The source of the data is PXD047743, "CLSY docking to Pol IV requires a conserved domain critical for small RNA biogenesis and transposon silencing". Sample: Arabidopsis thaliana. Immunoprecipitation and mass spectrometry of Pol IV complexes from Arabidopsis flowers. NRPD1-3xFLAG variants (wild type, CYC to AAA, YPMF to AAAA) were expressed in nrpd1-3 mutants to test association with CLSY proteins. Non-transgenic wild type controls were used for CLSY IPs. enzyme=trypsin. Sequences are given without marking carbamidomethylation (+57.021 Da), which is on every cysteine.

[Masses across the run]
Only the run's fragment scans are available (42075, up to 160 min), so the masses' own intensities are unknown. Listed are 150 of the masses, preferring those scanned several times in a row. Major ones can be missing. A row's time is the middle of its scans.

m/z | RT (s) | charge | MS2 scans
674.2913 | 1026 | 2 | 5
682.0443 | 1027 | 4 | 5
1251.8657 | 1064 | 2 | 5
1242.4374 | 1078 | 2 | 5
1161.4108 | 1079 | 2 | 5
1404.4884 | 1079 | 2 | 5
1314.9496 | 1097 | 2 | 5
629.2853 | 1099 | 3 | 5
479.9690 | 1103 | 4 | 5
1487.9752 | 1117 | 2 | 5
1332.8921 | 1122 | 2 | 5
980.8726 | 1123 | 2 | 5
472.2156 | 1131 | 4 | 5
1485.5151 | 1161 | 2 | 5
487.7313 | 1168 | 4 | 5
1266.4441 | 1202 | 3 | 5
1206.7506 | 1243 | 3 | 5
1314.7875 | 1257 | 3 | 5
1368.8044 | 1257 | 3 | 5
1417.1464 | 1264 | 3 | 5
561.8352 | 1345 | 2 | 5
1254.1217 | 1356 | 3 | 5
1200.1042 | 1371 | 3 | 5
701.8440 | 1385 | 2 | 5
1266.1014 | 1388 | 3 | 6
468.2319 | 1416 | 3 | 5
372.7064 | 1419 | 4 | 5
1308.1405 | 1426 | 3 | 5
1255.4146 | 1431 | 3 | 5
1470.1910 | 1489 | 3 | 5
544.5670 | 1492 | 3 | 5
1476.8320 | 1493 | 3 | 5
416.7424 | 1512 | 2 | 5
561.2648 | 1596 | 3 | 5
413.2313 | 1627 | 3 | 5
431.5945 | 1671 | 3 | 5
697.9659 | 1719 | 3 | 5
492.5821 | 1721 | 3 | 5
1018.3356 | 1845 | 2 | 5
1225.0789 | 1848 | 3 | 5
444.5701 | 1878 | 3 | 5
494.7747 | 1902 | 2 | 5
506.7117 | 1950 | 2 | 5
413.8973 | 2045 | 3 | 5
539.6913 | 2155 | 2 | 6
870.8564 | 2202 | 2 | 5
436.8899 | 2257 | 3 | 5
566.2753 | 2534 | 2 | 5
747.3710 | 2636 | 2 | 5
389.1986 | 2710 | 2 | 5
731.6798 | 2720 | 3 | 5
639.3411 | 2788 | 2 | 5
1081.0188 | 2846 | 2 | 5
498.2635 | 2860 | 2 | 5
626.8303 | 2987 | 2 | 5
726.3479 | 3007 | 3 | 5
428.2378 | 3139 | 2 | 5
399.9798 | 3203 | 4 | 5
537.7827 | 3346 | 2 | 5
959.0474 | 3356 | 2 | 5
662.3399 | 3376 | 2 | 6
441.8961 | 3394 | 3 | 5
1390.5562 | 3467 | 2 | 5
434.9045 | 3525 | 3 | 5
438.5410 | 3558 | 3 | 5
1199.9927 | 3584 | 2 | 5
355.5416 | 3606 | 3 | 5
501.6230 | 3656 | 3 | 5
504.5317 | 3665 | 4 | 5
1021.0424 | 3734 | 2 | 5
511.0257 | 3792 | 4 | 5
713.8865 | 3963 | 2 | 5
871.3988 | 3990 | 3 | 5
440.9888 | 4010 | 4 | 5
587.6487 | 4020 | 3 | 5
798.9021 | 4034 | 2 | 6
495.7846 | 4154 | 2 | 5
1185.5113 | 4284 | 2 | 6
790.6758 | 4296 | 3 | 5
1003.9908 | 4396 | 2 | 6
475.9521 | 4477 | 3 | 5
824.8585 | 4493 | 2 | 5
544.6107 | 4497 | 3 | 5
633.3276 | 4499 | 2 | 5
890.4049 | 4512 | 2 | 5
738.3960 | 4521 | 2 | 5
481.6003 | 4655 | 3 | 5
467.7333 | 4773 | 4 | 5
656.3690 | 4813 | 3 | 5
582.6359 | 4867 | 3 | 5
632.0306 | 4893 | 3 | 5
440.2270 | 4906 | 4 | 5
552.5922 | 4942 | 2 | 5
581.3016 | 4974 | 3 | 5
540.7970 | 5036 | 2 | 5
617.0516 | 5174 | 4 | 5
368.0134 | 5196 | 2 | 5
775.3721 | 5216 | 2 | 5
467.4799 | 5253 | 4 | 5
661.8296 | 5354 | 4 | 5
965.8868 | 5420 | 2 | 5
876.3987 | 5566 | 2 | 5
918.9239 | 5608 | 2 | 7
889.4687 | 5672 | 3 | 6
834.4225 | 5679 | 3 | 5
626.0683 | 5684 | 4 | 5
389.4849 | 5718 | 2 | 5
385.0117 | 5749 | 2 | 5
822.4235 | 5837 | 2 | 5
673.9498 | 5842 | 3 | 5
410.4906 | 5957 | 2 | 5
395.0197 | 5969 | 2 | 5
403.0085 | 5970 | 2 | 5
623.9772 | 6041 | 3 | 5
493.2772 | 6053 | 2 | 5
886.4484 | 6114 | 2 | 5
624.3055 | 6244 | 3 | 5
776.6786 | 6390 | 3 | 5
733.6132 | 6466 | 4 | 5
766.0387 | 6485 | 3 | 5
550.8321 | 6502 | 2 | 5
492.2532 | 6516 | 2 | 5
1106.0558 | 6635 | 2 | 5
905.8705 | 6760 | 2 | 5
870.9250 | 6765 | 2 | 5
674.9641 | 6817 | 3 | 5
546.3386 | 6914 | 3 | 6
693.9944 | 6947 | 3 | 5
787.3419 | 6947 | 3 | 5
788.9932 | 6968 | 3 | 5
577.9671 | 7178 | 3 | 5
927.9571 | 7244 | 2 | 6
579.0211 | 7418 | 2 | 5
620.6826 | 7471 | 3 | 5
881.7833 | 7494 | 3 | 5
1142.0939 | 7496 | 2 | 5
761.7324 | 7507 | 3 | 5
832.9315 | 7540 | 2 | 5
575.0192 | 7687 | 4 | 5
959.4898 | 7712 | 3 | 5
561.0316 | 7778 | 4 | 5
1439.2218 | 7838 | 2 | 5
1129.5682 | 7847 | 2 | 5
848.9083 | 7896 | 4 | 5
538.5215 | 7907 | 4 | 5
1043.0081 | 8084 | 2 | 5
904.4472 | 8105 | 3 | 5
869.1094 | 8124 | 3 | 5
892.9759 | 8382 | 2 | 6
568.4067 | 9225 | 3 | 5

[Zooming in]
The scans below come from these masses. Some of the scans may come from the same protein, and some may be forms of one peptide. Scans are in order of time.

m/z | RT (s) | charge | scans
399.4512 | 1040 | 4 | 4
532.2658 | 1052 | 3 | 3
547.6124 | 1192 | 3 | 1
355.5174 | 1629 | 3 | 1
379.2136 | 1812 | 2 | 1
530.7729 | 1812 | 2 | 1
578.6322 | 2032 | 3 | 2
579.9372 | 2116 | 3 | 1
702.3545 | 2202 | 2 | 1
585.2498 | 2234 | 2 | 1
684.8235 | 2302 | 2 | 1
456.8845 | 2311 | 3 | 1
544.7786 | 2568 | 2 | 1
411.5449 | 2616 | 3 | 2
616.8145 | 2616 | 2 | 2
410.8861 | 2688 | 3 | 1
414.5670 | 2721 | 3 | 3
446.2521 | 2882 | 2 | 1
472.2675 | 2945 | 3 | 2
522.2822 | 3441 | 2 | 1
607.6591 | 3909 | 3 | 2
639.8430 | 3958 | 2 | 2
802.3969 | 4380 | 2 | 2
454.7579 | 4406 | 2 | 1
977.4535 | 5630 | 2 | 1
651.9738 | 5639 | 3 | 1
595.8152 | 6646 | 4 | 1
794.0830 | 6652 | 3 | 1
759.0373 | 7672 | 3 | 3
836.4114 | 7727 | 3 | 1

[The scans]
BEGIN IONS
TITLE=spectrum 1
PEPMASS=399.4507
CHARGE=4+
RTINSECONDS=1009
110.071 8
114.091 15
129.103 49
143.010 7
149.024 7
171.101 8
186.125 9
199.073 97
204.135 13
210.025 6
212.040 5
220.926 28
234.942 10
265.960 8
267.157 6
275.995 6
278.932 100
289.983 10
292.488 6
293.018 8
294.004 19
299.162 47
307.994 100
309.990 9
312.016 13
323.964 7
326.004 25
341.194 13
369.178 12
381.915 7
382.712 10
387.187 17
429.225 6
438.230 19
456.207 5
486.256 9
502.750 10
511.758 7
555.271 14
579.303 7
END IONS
Assigned peaks: Imm-H (110.071) | y1-18 (129.103) | y3^2+ (171.101) | y2-18 (186.125) | y2 (204.135) | y3 (341.194) | b3-18 (369.178) | y7^2+ (382.712) | b3 (387.187) | y8-18^2+ (438.230) | b4 (486.256) | y9-18^2+ (502.750) | y9^2+ (511.758) | y10^2+ (555.271) | y5 (579.303)
Possible peptides: {"[+42.0106]-SKEVSEEGKTHHGK": "secure"}
From: Aquaporin PIP2-7 (PIP2-7, P93004)

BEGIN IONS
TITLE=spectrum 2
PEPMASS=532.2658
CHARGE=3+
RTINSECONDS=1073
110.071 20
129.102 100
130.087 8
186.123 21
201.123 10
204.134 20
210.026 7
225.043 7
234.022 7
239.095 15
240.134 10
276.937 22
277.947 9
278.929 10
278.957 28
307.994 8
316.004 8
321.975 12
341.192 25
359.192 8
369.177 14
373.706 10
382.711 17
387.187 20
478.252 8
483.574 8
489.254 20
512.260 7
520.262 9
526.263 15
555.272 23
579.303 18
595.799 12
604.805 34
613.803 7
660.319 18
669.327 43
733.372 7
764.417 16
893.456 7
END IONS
The same neutral mass as scan 1, in a different charge state. Shared peaks include that scan's b3, y2, y3, y5, y7^2+ and y10^2+.
Assigned peaks: Imm-H (110.071) | y1-18 (129.102) | y1-17 (130.087) | y2-18 (186.123) | y2 (204.134) | b2-18 (240.134) | y3 (341.192) | a3 (359.192) | b3-18 (369.177) | y7-18^2+ (373.706) | y7^2+ (382.711) | b3 (387.187) | y4 (478.252) | y13^3+ (489.254) | prec-18^3+ (526.263) | y10^2+ (555.272) | y5 (579.303) | y11-18^2+ (595.799) | y11^2+ (604.805) | y12-18^2+ (660.319) | y12^2+ (669.327) | y13^2+ (733.372) | y7 (764.417) | y8 (893.456)
Possible peptides: {"[+42.0106]-SKEVSEEGKTHHGK": "secure"}
From: Aquaporin PIP2-7 (PIP2-7, P93004)

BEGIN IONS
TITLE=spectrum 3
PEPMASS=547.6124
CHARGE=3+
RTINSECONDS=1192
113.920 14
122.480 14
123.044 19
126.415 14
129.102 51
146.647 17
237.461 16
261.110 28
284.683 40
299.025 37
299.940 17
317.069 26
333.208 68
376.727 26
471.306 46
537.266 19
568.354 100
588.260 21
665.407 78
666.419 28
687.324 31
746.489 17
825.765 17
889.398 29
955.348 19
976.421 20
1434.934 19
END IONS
Assigned peaks: y5^2+ (284.683) | y6^2+ (333.208) | y7^2+ (376.727) | y4 (471.306) | y5 (568.354) | b5 (588.260) | y6 (665.407) | b6 (687.324) | b8 (889.398) | b9 (976.421)
Possible peptides: {"KQEDSVSDSPPPKAR": "probable"}
From: Protein RETICULATA-RELATED 1, chloroplastic (AN1_LOCUS23219, A0A654G4D5)

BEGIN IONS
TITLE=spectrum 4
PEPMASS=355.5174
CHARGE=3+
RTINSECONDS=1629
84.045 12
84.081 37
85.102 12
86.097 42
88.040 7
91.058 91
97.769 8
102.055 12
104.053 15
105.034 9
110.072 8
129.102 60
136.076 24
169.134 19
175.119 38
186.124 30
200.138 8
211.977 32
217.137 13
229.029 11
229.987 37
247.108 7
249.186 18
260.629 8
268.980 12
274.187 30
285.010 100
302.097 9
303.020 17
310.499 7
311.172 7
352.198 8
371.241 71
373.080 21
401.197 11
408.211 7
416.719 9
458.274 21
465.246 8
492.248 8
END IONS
Assigned peaks: Imm-E-18 (84.045) | Imm-K-17 (84.081) | Imm-D (88.040) | Imm-E (102.055) | Imm-Y (136.076) | y1 (175.119) | y3^2+ (186.124) | b2 (200.138) | y2 (274.187) | b3-18 (311.172) | y3 (371.241) | y4 (458.274) | b4 (492.248)
Possible peptides: {"AKEYDSPVR": "secure"}
From: ABC transporter C family member 14 (ABCC14, Q9LZJ5)

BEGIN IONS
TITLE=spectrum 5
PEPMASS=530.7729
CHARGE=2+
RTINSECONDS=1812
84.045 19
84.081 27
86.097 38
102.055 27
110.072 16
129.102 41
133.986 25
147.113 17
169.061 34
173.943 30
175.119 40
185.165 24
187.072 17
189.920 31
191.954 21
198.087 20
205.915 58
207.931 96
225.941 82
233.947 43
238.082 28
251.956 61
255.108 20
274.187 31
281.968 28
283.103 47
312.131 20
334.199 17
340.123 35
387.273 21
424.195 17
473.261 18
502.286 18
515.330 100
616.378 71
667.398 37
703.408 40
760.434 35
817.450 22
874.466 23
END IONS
Assigned peaks: Imm-E-18 (84.045) | Imm-L/I (86.097) | a1 (102.055) | b2-18 (169.061) | y1 (175.119) | b2 (187.072) | y2 (274.187) | b4-18 (283.103) | b5-18 (340.123) | y3 (387.273) | y5 (515.330) | y6 (616.378) | y7 (703.408) | y8 (760.434) | y9 (817.450) | y10 (874.466)
Possible peptides: {"EGGGGSTGAIVR": "secure"}
From: Large ribosomal subunit protein uL5c (RPL5, O04603)

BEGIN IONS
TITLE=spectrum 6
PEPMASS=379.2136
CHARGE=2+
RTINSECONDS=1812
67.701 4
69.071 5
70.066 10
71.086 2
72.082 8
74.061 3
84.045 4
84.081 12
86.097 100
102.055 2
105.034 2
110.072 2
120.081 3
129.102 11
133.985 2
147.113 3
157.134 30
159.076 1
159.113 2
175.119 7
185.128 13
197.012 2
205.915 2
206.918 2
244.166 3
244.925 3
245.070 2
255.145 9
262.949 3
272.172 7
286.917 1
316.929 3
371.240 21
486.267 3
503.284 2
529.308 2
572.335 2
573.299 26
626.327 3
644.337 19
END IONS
Assigned peaks: Imm-P (70.066) | Imm-V (72.082) | Imm-L/I (86.097) | a2 (157.134) | int. AS (159.076) | y1 (175.119) | b2 (185.128) | a3 (244.166) | y2-17 (255.145) | y2 (272.172) | y3 (371.240) | y4 (486.267) | y5 (573.299) | y6-18 (626.327) | y6 (644.337)
Possible peptides: {"IASDVPR": "secure"}
From: ABC transporter D family member 1 (ABCD1, Q94FB9)

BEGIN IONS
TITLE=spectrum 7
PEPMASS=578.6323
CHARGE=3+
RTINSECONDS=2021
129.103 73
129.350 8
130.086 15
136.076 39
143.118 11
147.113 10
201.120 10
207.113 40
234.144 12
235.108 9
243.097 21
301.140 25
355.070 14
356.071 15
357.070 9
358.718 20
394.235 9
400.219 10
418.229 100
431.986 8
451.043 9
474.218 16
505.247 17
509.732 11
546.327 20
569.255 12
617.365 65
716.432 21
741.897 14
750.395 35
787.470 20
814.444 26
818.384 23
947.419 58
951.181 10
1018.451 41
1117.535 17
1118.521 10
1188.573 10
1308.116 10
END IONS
Assigned peaks: y1-18 (129.103) | y1-17 (130.086) | Imm-Y (136.076) | y1 (147.113) | a2 (207.113) | y2 (234.144) | b2 (235.108) | y7^2+ (358.718) | y8^2+ (394.235) | y4-18 (400.219) | y4 (418.229) | b8^2+ (474.218) | b4 (505.247) | b9^2+ (509.732) | y5 (546.327) | y6 (617.365) | y7 (716.432) | y14^2+ (750.395) | y8 (787.470) | b7 (818.384) | b8 (947.419) | b9 (1018.451) | b10 (1117.535) | b11 (1188.573)
Possible peptides: {"AYNRPSEEAVAKPSSK": "secure"}
From: Protein RETICULATA-RELATED 1, chloroplastic (AN1_LOCUS23219, A0A654G4D5)

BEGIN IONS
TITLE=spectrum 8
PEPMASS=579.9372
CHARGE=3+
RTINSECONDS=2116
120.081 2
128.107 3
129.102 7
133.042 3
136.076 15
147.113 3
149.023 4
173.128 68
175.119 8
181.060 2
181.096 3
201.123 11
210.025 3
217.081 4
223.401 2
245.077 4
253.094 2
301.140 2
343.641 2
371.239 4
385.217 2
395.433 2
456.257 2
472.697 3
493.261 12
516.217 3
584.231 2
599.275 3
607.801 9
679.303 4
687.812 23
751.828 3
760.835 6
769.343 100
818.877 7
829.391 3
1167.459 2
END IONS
Assigned peaks: Imm-C(cam) (133.042) | Imm-Y (136.076) | a2 (173.128) | y1 (175.119) | b2 (201.123) | int. ES (217.081) | y3 (371.239) | y8^2+ (493.261) | y10^2+ (607.801) | y11-17^2+ (679.303) | y11^2+ (687.812) | y12-17^2+ (760.835) | y12^2+ (769.343) | y13^2+ (818.877)
Possible peptides: {"TVYCNDRESNQPVR": "secure"}
From: Phospholipid-transporting ATPase 3 (ALA3, Q9XIE6)

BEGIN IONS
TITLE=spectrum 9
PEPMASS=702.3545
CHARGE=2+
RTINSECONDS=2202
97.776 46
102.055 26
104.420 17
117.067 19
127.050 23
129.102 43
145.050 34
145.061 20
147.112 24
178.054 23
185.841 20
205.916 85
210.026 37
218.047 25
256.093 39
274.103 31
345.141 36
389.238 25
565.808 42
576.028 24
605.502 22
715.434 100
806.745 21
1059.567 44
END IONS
Assigned peaks: Imm-E (102.055) | y1-18 (129.102) | y1 (147.112) | b3-18 (256.093) | b3 (274.103) | b4 (345.141) | y12^2+ (565.808) | y7 (715.434) | y11 (1059.567)
Possible peptides: {"DSAASADAVVEAGLK": "probable"}
From: Inositol-tetrakisphosphate 1-kinase 2 (ITPK2, O81893)

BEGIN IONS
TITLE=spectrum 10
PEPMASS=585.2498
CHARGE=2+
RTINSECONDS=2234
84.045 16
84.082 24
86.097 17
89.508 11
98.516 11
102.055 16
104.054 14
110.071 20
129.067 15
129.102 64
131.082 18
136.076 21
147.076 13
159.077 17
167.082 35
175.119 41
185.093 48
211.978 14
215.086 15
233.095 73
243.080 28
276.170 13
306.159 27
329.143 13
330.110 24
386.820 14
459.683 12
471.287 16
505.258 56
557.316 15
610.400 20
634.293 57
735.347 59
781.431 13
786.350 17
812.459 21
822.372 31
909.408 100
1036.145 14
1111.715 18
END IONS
Assigned peaks: Imm-E-18 (84.045) | a1 (102.055) | Imm-M (104.054) | y1 (175.119) | a2 (233.095) | b2-18 (243.080) | y2 (306.159) | int. EAQ (329.143) | b3-18 (330.110) | y4 (505.258) | y5 (634.293) | y6 (735.347) | y7 (822.372) | y8 (909.408)
Possible peptides: {"EMSSTEAQMR": "secure"}
From: hypothetical protein (AT9943_LOCUS8862, A0A7G2EFB2)

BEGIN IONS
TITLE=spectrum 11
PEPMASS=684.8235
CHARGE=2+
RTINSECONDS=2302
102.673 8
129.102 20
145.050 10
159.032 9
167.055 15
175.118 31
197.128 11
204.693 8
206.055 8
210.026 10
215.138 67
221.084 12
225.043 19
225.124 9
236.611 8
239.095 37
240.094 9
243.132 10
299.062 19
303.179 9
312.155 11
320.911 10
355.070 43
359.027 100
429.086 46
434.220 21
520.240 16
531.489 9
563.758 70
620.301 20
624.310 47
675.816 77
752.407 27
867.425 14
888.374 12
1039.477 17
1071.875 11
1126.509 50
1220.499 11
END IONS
Assigned peaks: y1 (175.118) | a2 (215.138) | b2-18 (225.124) | b2 (243.132) | y2 (303.179) | b3-18 (312.155) | y7^2+ (434.220) | y9^2+ (520.240) | y10^2+ (563.758) | y11^2+ (620.301) | y5 (624.310) | prec-18^2+ (675.816) | y6 (752.407) | y7 (867.425) | y9 (1039.477) | y10 (1126.509)
Possible peptides: {"ELSGDDKSSFQR": "secure"}
From: ABC transporter D family member 1 (ABCD1, Q94FB9)

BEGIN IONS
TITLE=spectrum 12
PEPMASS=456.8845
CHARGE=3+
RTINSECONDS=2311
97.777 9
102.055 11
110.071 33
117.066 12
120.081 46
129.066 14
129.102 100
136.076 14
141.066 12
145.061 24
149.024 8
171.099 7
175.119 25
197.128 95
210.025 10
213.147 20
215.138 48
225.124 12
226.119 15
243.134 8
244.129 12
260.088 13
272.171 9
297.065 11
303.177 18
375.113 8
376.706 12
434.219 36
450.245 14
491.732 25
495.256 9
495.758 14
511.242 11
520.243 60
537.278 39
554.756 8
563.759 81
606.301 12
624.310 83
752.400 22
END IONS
Same neutral mass as scan 11, in a different charge state and at about the same time. The peaks in common include that scan's b2, y1, y2, y5, y6, y7^2+, y9^2+ and y10^2+.
Assigned peaks: a1 (102.055) | int. SG-28 (117.066) | Imm-F (120.081) | int. SG (145.061) | y1 (175.119) | a2 (215.138) | b2-18 (225.124) | b2 (243.134) | int. DK (244.129) | int. SGD (260.088) | y2 (303.177) | int. SGDD (375.113) | y6^2+ (376.706) | y7^2+ (434.219) | y3 (450.245) | y8^2+ (491.732) | y9-18^2+ (511.242) | y9^2+ (520.243) | y4 (537.278) | y10-18^2+ (554.756) | y10^2+ (563.759) | y5-18 (606.301) | y5 (624.310) | y6 (752.400)
Possible peptides: {"ELSGDDKSSFQR": "secure"}
From: ABC transporter D family member 1 (ABCD1, Q94FB9)

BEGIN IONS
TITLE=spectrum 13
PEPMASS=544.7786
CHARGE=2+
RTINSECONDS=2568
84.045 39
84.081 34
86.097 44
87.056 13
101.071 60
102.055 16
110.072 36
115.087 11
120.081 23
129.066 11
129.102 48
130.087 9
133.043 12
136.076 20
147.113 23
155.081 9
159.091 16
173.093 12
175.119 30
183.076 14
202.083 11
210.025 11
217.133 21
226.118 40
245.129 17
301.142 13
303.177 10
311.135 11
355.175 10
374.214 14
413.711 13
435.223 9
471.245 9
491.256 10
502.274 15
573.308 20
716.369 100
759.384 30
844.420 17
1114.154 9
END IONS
Assigned peaks: Imm-Q-17 (84.045) | Imm-Q (101.071) | Imm-F (120.081) | y1 (175.119) | a2 (217.133) | b2 (245.129) | y2 (303.177) | b3-18 (355.175) | y7-18^2+ (413.711) | y8^2+ (471.245) | y4 (491.256) | y6 (716.369) | y7 (844.420)
Possible peptides: {"FPQPQTSQR": "secure"}
From: ABC transporter D family member 1 (ABCD1, Q94FB9)

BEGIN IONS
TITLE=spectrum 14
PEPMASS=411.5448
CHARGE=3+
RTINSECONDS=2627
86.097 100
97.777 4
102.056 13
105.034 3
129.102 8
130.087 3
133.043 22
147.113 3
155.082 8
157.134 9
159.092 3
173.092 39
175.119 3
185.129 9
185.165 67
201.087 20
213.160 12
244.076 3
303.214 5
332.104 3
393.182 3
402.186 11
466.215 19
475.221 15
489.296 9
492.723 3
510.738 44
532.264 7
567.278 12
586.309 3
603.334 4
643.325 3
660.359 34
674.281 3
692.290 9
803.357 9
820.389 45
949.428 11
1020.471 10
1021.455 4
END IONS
Assigned peaks: Imm-L/I (86.097) | Imm-E (102.056) | y1-18 (129.102) | y1-17 (130.087) | Imm-C(cam) (133.043) | y1 (147.113) | int. IA-28 (157.134) | Imm-W (159.092) | int. AE-28 (173.092) | int. IA (185.129) | a2 (185.165) | int. AE (201.087) | b2 (213.160) | y2 (303.214) | int. CGN (332.104) | y6-17^2+ (402.186) | y7-18^2+ (466.215) | y7^2+ (475.221) | y3 (489.296) | y8^2+ (510.738) | y9^2+ (567.278) | y4-17 (586.309) | y4 (603.334) | y5-17 (643.325) | y5 (660.359) | y6-17 (803.357) | y6 (820.389) | y7 (949.428) | y8 (1020.471)
Possible peptides: {"VIAECGNWRK": "secure"}
From: NAD(P)H-quinone oxidoreductase subunit N, chloroplastic (ndhN, Q9LVM2)

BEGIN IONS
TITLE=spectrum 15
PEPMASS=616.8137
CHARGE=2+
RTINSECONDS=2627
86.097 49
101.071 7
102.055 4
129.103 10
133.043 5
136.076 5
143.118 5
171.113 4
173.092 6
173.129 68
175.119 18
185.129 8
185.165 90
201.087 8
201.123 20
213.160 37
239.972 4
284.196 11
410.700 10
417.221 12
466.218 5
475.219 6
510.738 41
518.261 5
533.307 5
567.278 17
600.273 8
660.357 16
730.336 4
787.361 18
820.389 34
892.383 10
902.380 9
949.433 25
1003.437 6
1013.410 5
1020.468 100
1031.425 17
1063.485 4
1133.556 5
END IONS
Same neutral mass as scan 14, at another charge and at about the same time. The peaks in common include that scan's b2, y5, y6, y7, y7^2+, y8, y8^2+ and y9^2+.
Assigned peaks: Imm-L/I (86.097) | Imm-E (102.055) | y1-18 (129.103) | Imm-C(cam) (133.043) | int. AE-28 (173.092) | int. IA (185.129) | a2 (185.165) | int. AE (201.087) | b2 (213.160) | b3 (284.196) | y6^2+ (410.700) | y7-18^2+ (466.218) | y7^2+ (475.219) | y8^2+ (510.738) | y9^2+ (567.278) | y5 (660.357) | y6 (820.389) | y7 (949.433) | y8-17 (1003.437) | y8 (1020.468) | y9 (1133.556)
Possible peptides: {"VIAECGNWRK": "secure"}
From: NAD(P)H-quinone oxidoreductase subunit N, chloroplastic (ndhN, Q9LVM2)

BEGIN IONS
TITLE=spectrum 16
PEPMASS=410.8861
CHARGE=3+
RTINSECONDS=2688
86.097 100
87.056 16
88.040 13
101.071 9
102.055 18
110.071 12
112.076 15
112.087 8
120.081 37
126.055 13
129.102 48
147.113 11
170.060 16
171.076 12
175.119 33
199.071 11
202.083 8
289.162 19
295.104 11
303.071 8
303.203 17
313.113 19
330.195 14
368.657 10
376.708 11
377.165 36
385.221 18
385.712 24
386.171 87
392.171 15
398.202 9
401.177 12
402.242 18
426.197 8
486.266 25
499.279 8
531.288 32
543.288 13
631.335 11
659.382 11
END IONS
Assigned peaks: Imm-L/I (86.097) | Imm-N (87.056) | Imm-Q (101.071) | a1 (102.055) | Imm-R-17 (112.087) | y1 (175.119) | b2-18 (199.071) | int. SN (202.083) | y2 (289.162) | b3-18 (313.113) | y5^2+ (330.195) | y3-17 (385.221) | y6-17^2+ (385.712) | y3 (402.242) | b4-18 (426.197) | y8-17^2+ (499.279) | y4 (531.288) | y5 (659.382)
Possible peptides: {"ESNLQKELNR": "secure"}
From: Translocon Sec61/SecY plug domain-containing protein (AN1_LOCUS2975, A0A654EF34)

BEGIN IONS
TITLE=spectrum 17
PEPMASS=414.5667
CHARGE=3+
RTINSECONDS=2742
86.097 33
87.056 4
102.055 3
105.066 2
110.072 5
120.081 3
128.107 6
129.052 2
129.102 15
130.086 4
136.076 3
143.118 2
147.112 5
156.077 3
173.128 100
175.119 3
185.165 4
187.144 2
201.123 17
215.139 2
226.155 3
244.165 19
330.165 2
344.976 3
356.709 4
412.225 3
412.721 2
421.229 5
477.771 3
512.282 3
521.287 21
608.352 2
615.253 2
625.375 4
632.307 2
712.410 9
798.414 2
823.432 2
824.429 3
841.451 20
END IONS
Assigned peaks: Imm-L/I (86.097) | Imm-E (102.055) | y1-18 (129.102) | y1-17 (130.086) | y1 (147.112) | a2 (173.128) | b2 (201.123) | y2-18 (226.155) | y2 (244.165) | int. SIE (330.165) | y6^2+ (356.709) | y7-18^2+ (412.225) | y7^2+ (421.229) | y8^2+ (477.771) | y9-18^2+ (512.282) | y9^2+ (521.287) | y5-17 (608.352) | y5 (625.375) | y6 (712.410) | y7-17 (824.429) | y7 (841.451)
Possible peptides: {"SISIESPRQPK": "secure"}
From: ABC transporter C family member 14 (ABCC14, Q9LZJ5)

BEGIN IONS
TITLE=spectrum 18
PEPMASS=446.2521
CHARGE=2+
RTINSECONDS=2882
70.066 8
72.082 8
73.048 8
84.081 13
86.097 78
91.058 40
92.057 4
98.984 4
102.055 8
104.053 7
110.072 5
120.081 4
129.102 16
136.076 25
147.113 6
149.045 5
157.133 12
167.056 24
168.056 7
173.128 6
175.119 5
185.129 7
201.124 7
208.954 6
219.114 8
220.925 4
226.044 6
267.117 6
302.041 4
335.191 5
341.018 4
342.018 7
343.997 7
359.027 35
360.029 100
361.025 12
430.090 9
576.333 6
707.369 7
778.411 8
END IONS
Assigned peaks: Imm-K-17 (84.081) | Imm-L/I (86.097) | Imm-M (104.053) | y1-18 (129.102) | y1 (147.113) | a2 (157.133) | b2 (185.129) | y3 (335.191) | y5 (576.333) | y6 (707.369) | y7 (778.411)
Possible peptides: {"IAMIQTSK": "secure"}
From: 8-amino-7-oxononanoate synthase (MZB10.8, Q9SS82)

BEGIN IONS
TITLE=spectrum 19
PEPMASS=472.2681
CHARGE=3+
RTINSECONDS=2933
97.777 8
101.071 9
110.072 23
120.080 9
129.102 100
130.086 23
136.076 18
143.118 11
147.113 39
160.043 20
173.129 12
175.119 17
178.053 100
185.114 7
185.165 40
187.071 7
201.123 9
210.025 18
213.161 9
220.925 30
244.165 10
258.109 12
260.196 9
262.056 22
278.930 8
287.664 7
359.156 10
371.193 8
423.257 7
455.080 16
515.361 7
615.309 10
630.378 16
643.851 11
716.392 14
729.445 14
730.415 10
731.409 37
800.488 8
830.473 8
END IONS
Assigned peaks: Imm-Q (101.071) | y1-18 (129.102) | y1-17 (130.086) | y1 (147.113) | y2 (260.196) | b3 (359.156) | b5 (615.309) | y6 (630.378) | y12^2+ (643.851) | y7 (729.445) | y8 (800.488)
Possible peptides: {"KDDQKAVDAALIK": "secure"}
From: Large ribosomal subunit protein eL6y (RPL6B, Q9C9C6) (or a close relative)

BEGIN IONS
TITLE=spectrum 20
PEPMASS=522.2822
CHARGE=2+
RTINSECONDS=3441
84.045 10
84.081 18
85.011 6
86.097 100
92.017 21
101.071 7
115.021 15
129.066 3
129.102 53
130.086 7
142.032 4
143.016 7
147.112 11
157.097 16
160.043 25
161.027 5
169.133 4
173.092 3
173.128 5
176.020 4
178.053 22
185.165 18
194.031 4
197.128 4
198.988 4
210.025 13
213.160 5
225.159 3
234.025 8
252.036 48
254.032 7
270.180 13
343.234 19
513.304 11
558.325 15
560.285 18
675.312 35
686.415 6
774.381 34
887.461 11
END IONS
Assigned peaks: Imm-K-17 (84.081) | Imm-L/I (86.097) | a2 (129.102) | y1-17 (130.086) | y1 (147.112) | b2 (157.097) | int. PV-28 (169.133) | int. VI-28 (185.165) | int. PV (197.128) | int. VI (213.160) | b3 (270.180) | y3 (343.234) | y5 (560.285) | y6 (675.312) | y7 (774.381) | y8 (887.461)
Possible peptides: {"GVIVDGCPVK": "secure"}
From: Oligopeptide transporter 4 (OPT4, Q9FME8)

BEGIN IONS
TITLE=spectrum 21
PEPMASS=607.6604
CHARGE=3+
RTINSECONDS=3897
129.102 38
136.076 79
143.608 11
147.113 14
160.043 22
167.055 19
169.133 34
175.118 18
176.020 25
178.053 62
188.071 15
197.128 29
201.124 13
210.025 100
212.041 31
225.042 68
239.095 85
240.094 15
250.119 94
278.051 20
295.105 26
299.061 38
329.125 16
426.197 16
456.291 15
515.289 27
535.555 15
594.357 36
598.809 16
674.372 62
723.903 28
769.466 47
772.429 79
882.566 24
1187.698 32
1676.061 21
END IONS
Assigned peaks: Imm-Y (136.076) | y1 (175.118) | a2 (250.119) | int. CPA (329.125) | y4 (456.291) | y14^3+ (515.289) | y11^2+ (594.357) | y12^2+ (674.372) | y13^2+ (723.903) | y7 (769.466) | y14^2+ (772.429) | y11 (1187.698)
Possible peptides: {"NYPVCPAHLGKQPIAR": "secure"}
From: NAD(P)H-quinone oxidoreductase subunit N, chloroplastic (ndhN, Q9LVM2)

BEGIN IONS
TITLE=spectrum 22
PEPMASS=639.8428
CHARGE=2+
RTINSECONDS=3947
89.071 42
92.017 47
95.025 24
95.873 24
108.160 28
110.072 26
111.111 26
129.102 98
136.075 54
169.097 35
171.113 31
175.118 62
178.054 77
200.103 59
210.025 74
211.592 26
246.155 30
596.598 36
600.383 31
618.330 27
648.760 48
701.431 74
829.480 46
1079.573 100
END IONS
Assigned peaks: Imm-Y (136.075) | y1 (175.118) | b2 (200.103) | y2 (246.155) | y5 (600.383) | y6 (701.431) | y7 (829.480) | y9 (1079.573)
Possible peptides: {"AQSYQTQLIAR": "secure"}
From: ABC transporter D family member 1 (ABCD1, Q94FB9)

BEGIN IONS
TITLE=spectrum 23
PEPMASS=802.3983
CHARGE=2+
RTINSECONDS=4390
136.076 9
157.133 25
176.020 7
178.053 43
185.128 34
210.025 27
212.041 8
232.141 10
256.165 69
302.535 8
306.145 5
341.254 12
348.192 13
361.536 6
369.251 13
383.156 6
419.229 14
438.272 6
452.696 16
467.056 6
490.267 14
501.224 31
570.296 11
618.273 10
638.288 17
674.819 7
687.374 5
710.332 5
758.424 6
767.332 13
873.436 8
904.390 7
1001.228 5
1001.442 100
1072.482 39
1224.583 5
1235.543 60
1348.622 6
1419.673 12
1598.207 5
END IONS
Assigned peaks: Imm-Y (136.076) | a2 (157.133) | b2 (185.128) | y2 (232.141) | b3 (256.165) | a4 (341.254) | int. AIY (348.192) | b4 (369.251) | b8^2+ (419.229) | y8^2+ (452.696) | y9^2+ (501.224) | y11^2+ (618.273) | y6 (638.288) | y12^2+ (674.819) | y13^2+ (710.332) | y7 (767.332) | y8 (904.390) | y9 (1001.442) | y10 (1072.482) | y11 (1235.543) | y12 (1348.622) | y13 (1419.673)
Possible peptides: {"AIAIYAPHEGGYEGR": "secure"}
From: NAD(P)H-quinone oxidoreductase subunit N, chloroplastic (ndhN, Q9LVM2)

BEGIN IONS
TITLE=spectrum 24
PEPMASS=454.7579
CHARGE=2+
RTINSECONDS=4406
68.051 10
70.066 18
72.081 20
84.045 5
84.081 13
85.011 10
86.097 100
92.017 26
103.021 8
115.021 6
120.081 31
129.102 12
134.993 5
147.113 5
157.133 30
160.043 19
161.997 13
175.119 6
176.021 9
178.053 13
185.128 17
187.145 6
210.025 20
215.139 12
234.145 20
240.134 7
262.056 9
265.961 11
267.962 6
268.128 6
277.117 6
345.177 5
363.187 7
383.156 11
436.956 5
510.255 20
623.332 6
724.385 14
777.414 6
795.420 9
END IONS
Assigned peaks: Imm-E-18 (84.045) | Imm-K-17 (84.081) | Imm-L/I (86.097) | Imm-F (120.081) | y1-18 (129.102) | y1 (147.113) | a2 (157.133) | b2 (185.128) | int. TL-28 (187.145) | int. TL (215.139) | y2 (234.145) | int. FE (277.117) | y3-18 (345.177) | y3 (363.187) | y4 (510.255) | y5 (623.332) | y6 (724.385) | y7-18 (777.414) | y7 (795.420)
Possible peptides: {"LATLFESK": "secure"}
From: ABC transporter C family member 14 (ABCC14, Q9LZJ5)

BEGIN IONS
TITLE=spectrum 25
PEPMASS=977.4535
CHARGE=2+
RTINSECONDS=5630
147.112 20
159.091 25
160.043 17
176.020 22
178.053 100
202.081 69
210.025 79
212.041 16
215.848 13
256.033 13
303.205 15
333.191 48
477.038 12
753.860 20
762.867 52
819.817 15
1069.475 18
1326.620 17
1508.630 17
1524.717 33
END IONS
Assigned peaks: y1 (147.112) | Imm-W (159.091) | b2 (202.081) | y2 (333.191) | y12-18^2+ (753.860) | y12^2+ (762.867) | y8 (1069.475) | y10 (1326.620) | b13 (1508.630) | y12 (1524.717)
Possible peptides: {"SNIDPTEKYSDEEIWK": "probable"}
From: ABC transporter C family member 14 (ABCC14, Q9LZJ5)

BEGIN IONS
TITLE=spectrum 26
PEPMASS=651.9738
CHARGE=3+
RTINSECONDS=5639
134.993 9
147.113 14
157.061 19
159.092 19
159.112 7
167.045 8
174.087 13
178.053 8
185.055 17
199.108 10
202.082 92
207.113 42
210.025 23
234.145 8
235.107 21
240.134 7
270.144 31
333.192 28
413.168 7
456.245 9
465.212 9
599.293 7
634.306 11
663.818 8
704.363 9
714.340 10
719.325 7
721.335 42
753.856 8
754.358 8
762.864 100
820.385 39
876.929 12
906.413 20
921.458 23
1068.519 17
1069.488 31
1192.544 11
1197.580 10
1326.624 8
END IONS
Same neutral mass as scan 25, in a different charge state and at about the same time. The peaks in common include scan 25's b2, y1, y2, y8, y10 and y12^2+.
Assigned peaks: y1 (147.113) | Imm-W (159.092) | a2 (174.087) | b2-17 (185.055) | int. PT (199.108) | b2 (202.082) | y2 (333.192) | b4-17 (413.168) | int. PTEK (456.245) | y9^2+ (599.293) | y10^2+ (663.818) | y5 (704.363) | y11^2+ (714.340) | y12-18^2+ (753.856) | y12-17^2+ (754.358) | y12^2+ (762.864) | y13^2+ (820.385) | y14^2+ (876.929) | y7 (906.413) | y8 (1069.488) | y9 (1197.580) | y10 (1326.624)
Possible peptides: {"SNIDPTEKYSDEEIWK": "secure"}
From: ABC transporter C family member 14 (ABCC14, Q9LZJ5)
Probable co-eluting peptide: SFFTVSGEVDSK (2+, m/z 651.81): y2 (234.145) | b2 (235.107) | y6 (634.306) | y7 (721.335) | y9 (921.458) | y10 (1068.519)

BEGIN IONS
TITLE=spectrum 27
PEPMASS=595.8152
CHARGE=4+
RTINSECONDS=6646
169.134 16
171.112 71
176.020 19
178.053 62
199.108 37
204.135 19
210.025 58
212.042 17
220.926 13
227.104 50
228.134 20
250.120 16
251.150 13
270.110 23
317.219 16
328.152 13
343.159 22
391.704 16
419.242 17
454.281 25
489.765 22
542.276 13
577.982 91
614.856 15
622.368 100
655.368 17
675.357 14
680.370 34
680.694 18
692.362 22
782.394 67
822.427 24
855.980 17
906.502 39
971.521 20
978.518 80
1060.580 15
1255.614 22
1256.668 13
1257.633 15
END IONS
Assigned peaks: b2 (171.112) | int. PE-28 (199.108) | y2 (204.135) | int. PE (227.104) | b3 (228.134) | int. HL (251.150) | int. GDP (270.110) | y3 (317.219) | int. PET (328.152) | b4 (343.159) | y7^2+ (391.704) | int. PAHL (419.242) | y4 (454.281) | y9^2+ (489.765) | y6 (622.368) | int. PETTLL (655.368) | y12^2+ (692.362) | y7 (782.394) | y15^2+ (855.980) | y16^2+ (906.502) | y9 (978.518) | y11 (1255.614)
Possible peptides: {"GLGDPETTLLKNYPVCPAHLGK": "secure"}
From: NAD(P)H-quinone oxidoreductase subunit N, chloroplastic (ndhN, Q9LVM2)

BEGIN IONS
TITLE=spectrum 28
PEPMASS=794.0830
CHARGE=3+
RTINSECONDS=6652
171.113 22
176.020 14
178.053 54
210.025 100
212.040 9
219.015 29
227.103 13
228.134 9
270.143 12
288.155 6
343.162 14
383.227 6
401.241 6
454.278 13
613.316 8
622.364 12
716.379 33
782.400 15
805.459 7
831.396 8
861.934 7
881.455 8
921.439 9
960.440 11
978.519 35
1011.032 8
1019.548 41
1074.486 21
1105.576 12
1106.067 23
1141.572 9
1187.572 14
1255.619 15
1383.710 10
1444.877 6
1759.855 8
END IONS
Same neutral mass as scan 27, in a different charge state and at about the same time. Shared peaks include that scan's b2, b3, b4, y4, y6, y7, y9 and y11.
Assigned peaks: b2 (171.113) | b3 (228.134) | b4 (343.162) | y4 (454.278) | y6 (622.364) | y7 (782.400) | y14^2+ (805.459) | y8 (881.455) | y9 (978.519) | y18-17^2+ (1011.032) | y18^2+ (1019.548) | y20^2+ (1105.576) | y10 (1141.572) | y11 (1255.619) | y12 (1383.710)
Possible peptides: {"GLGDPETTLLKNYPVCPAHLGK": "secure"}
From: NAD(P)H-quinone oxidoreductase subunit N, chloroplastic (ndhN, Q9LVM2)
Probable co-eluting peptide: LSSLLNEDPAIMER (2+, m/z 794.40): b3 (288.155) | b4 (401.241) | y6 (716.379) | y8 (960.440) | y9 (1074.486) | y10 (1187.572)

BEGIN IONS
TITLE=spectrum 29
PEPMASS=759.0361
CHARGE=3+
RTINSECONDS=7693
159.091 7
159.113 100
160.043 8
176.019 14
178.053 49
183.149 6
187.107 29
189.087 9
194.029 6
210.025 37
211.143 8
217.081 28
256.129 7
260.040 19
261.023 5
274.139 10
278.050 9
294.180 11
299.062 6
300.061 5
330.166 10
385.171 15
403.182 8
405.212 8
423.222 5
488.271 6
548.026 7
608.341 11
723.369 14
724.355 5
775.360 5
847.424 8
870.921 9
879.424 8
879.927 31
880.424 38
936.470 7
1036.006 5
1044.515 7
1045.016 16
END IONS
Assigned peaks: none
Possible peptides: unknown

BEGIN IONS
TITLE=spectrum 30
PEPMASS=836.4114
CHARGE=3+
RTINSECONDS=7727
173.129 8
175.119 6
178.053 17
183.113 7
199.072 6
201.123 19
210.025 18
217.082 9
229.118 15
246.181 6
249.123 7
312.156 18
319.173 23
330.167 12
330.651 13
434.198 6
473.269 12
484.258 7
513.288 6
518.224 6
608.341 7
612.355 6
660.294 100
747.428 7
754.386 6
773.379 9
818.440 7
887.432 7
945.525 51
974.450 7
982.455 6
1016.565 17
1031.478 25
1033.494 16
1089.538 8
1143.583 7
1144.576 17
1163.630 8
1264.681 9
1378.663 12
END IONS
Assigned peaks: a2 (173.129) | y1 (175.119) | b2-18 (183.113) | int. SE-18 (199.072) | b2 (201.123) | int. SE (217.082) | b3-18 (312.156) | y3 (319.173) | b3 (330.167) | y6^2+ (330.651) | y4 (434.198) | y6 (660.294) | y7 (773.379) | y8 (887.432) | y9 (974.450) | y10 (1031.478) | y20^2+ (1089.538) | y13 (1378.663)
Possible peptides: {"LSELNDESIKSFLGSNIPEDGSR": "secure"}
From: ABC transporter C family member 14 (ABCC14, Q9LZJ5)
Probable co-eluting peptide: VETGMIKPGMVVTFAPTGLTTEVK (3+, m/z 836.11): b2 (229.118) | y2 (246.181) | b5 (518.224) | y7 (747.428) | y9 (945.525) | y10 (1016.565) | b11 (1143.583) | y11 (1163.630) | y12 (1264.681)

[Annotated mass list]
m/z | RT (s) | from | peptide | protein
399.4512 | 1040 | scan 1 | [+42.0106]-SKEVSEEGKTHHGK | PIP2-7
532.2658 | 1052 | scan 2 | [+42.0106]-SKEVSEEGKTHHGK | PIP2-7
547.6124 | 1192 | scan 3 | KQEDSVSDSPPPKAR | Protein RETICULATA-RELATED 1, chloroplastic (A0A654G4D5)
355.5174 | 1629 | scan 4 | AKEYDSPVR | ABCC14
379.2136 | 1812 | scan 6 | IASDVPR | ABCD1
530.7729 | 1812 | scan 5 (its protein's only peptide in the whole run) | EGGGGSTGAIVR | RPL5 (rests on one peptide)
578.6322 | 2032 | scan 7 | AYNRPSEEAVAKPSSK | Protein RETICULATA-RELATED 1, chloroplastic (A0A654G4D5)
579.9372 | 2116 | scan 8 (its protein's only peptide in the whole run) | TVYCNDRESNQPVR | ALA3 (rests on one peptide)
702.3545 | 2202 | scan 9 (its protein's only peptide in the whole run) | DSAASADAVVEAGLK | ITPK2 (rests on one peptide)
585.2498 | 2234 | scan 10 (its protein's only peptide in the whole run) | EMSSTEAQMR | hypothetical protein (A0A7G2EFB2) (rests on one peptide)
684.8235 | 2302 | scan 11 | ELSGDDKSSFQR | ABCD1
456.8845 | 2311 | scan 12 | ELSGDDKSSFQR | ABCD1
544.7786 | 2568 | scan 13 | FPQPQTSQR | ABCD1
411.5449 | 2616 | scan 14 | VIAECGNWRK | ndhN
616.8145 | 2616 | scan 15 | VIAECGNWRK | ndhN
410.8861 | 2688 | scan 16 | ESNLQKELNR | Translocon Sec61/SecY plug domain-containing protein (A0A654EF34)
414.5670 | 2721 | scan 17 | SISIESPRQPK | ABCC14
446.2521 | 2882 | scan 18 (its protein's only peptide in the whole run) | IAMIQTSK | MZB10.8 (rests on one peptide)
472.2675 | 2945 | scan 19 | KDDQKAVDAALIK | RPL6B (or a close relative)
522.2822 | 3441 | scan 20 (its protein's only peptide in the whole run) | GVIVDGCPVK | OPT4 (rests on one peptide)
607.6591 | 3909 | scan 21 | NYPVCPAHLGKQPIAR | ndhN
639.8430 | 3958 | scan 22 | AQSYQTQLIAR | ABCD1
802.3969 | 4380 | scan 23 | AIAIYAPHEGGYEGR | ndhN
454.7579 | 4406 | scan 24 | LATLFESK | ABCC14
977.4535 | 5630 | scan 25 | SNIDPTEKYSDEEIWK | ABCC14
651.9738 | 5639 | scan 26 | SNIDPTEKYSDEEIWK | ABCC14
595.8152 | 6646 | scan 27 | GLGDPETTLLKNYPVCPAHLGK | ndhN
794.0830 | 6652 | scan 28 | GLGDPETTLLKNYPVCPAHLGK | ndhN
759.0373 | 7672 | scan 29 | not assigned | -
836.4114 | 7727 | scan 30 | LSELNDESIKSFLGSNIPEDGSR | ABCC14

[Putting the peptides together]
- Scans 3 and 7: 2 peptides of Protein RETICULATA-RELATED 1, chloroplastic (AN1_LOCUS23219, A0A654G4D5). These scans cover residues 462-477 and 493-507 of its 521 residues.
- Scans 4, 17, 24, 25, 26 and 30: 5 peptides of ABC transporter C family member 14 (ABCC14, Q9LZJ5). These scans cover residues 293-300, 892-902, 928-950, 1390-1405 and 1509-1517 of its 1539 residues.
- Scans 6, 11, 12, 13 and 22: 4 peptides of ABC transporter D family member 1 (ABCD1, Q94FB9). These scans cover residues 212-218, 424-435, 707-717 and 730-738 of its 1337 residues.
- Scans 14, 15, 21, 23, 27 and 28: 4 peptides of NAD(P)H-quinone oxidoreductase subunit N, chloroplastic (ndhN, Q9LVM2). These scans cover residues 74-88, 107-133 and 184-193 of its 209 residues.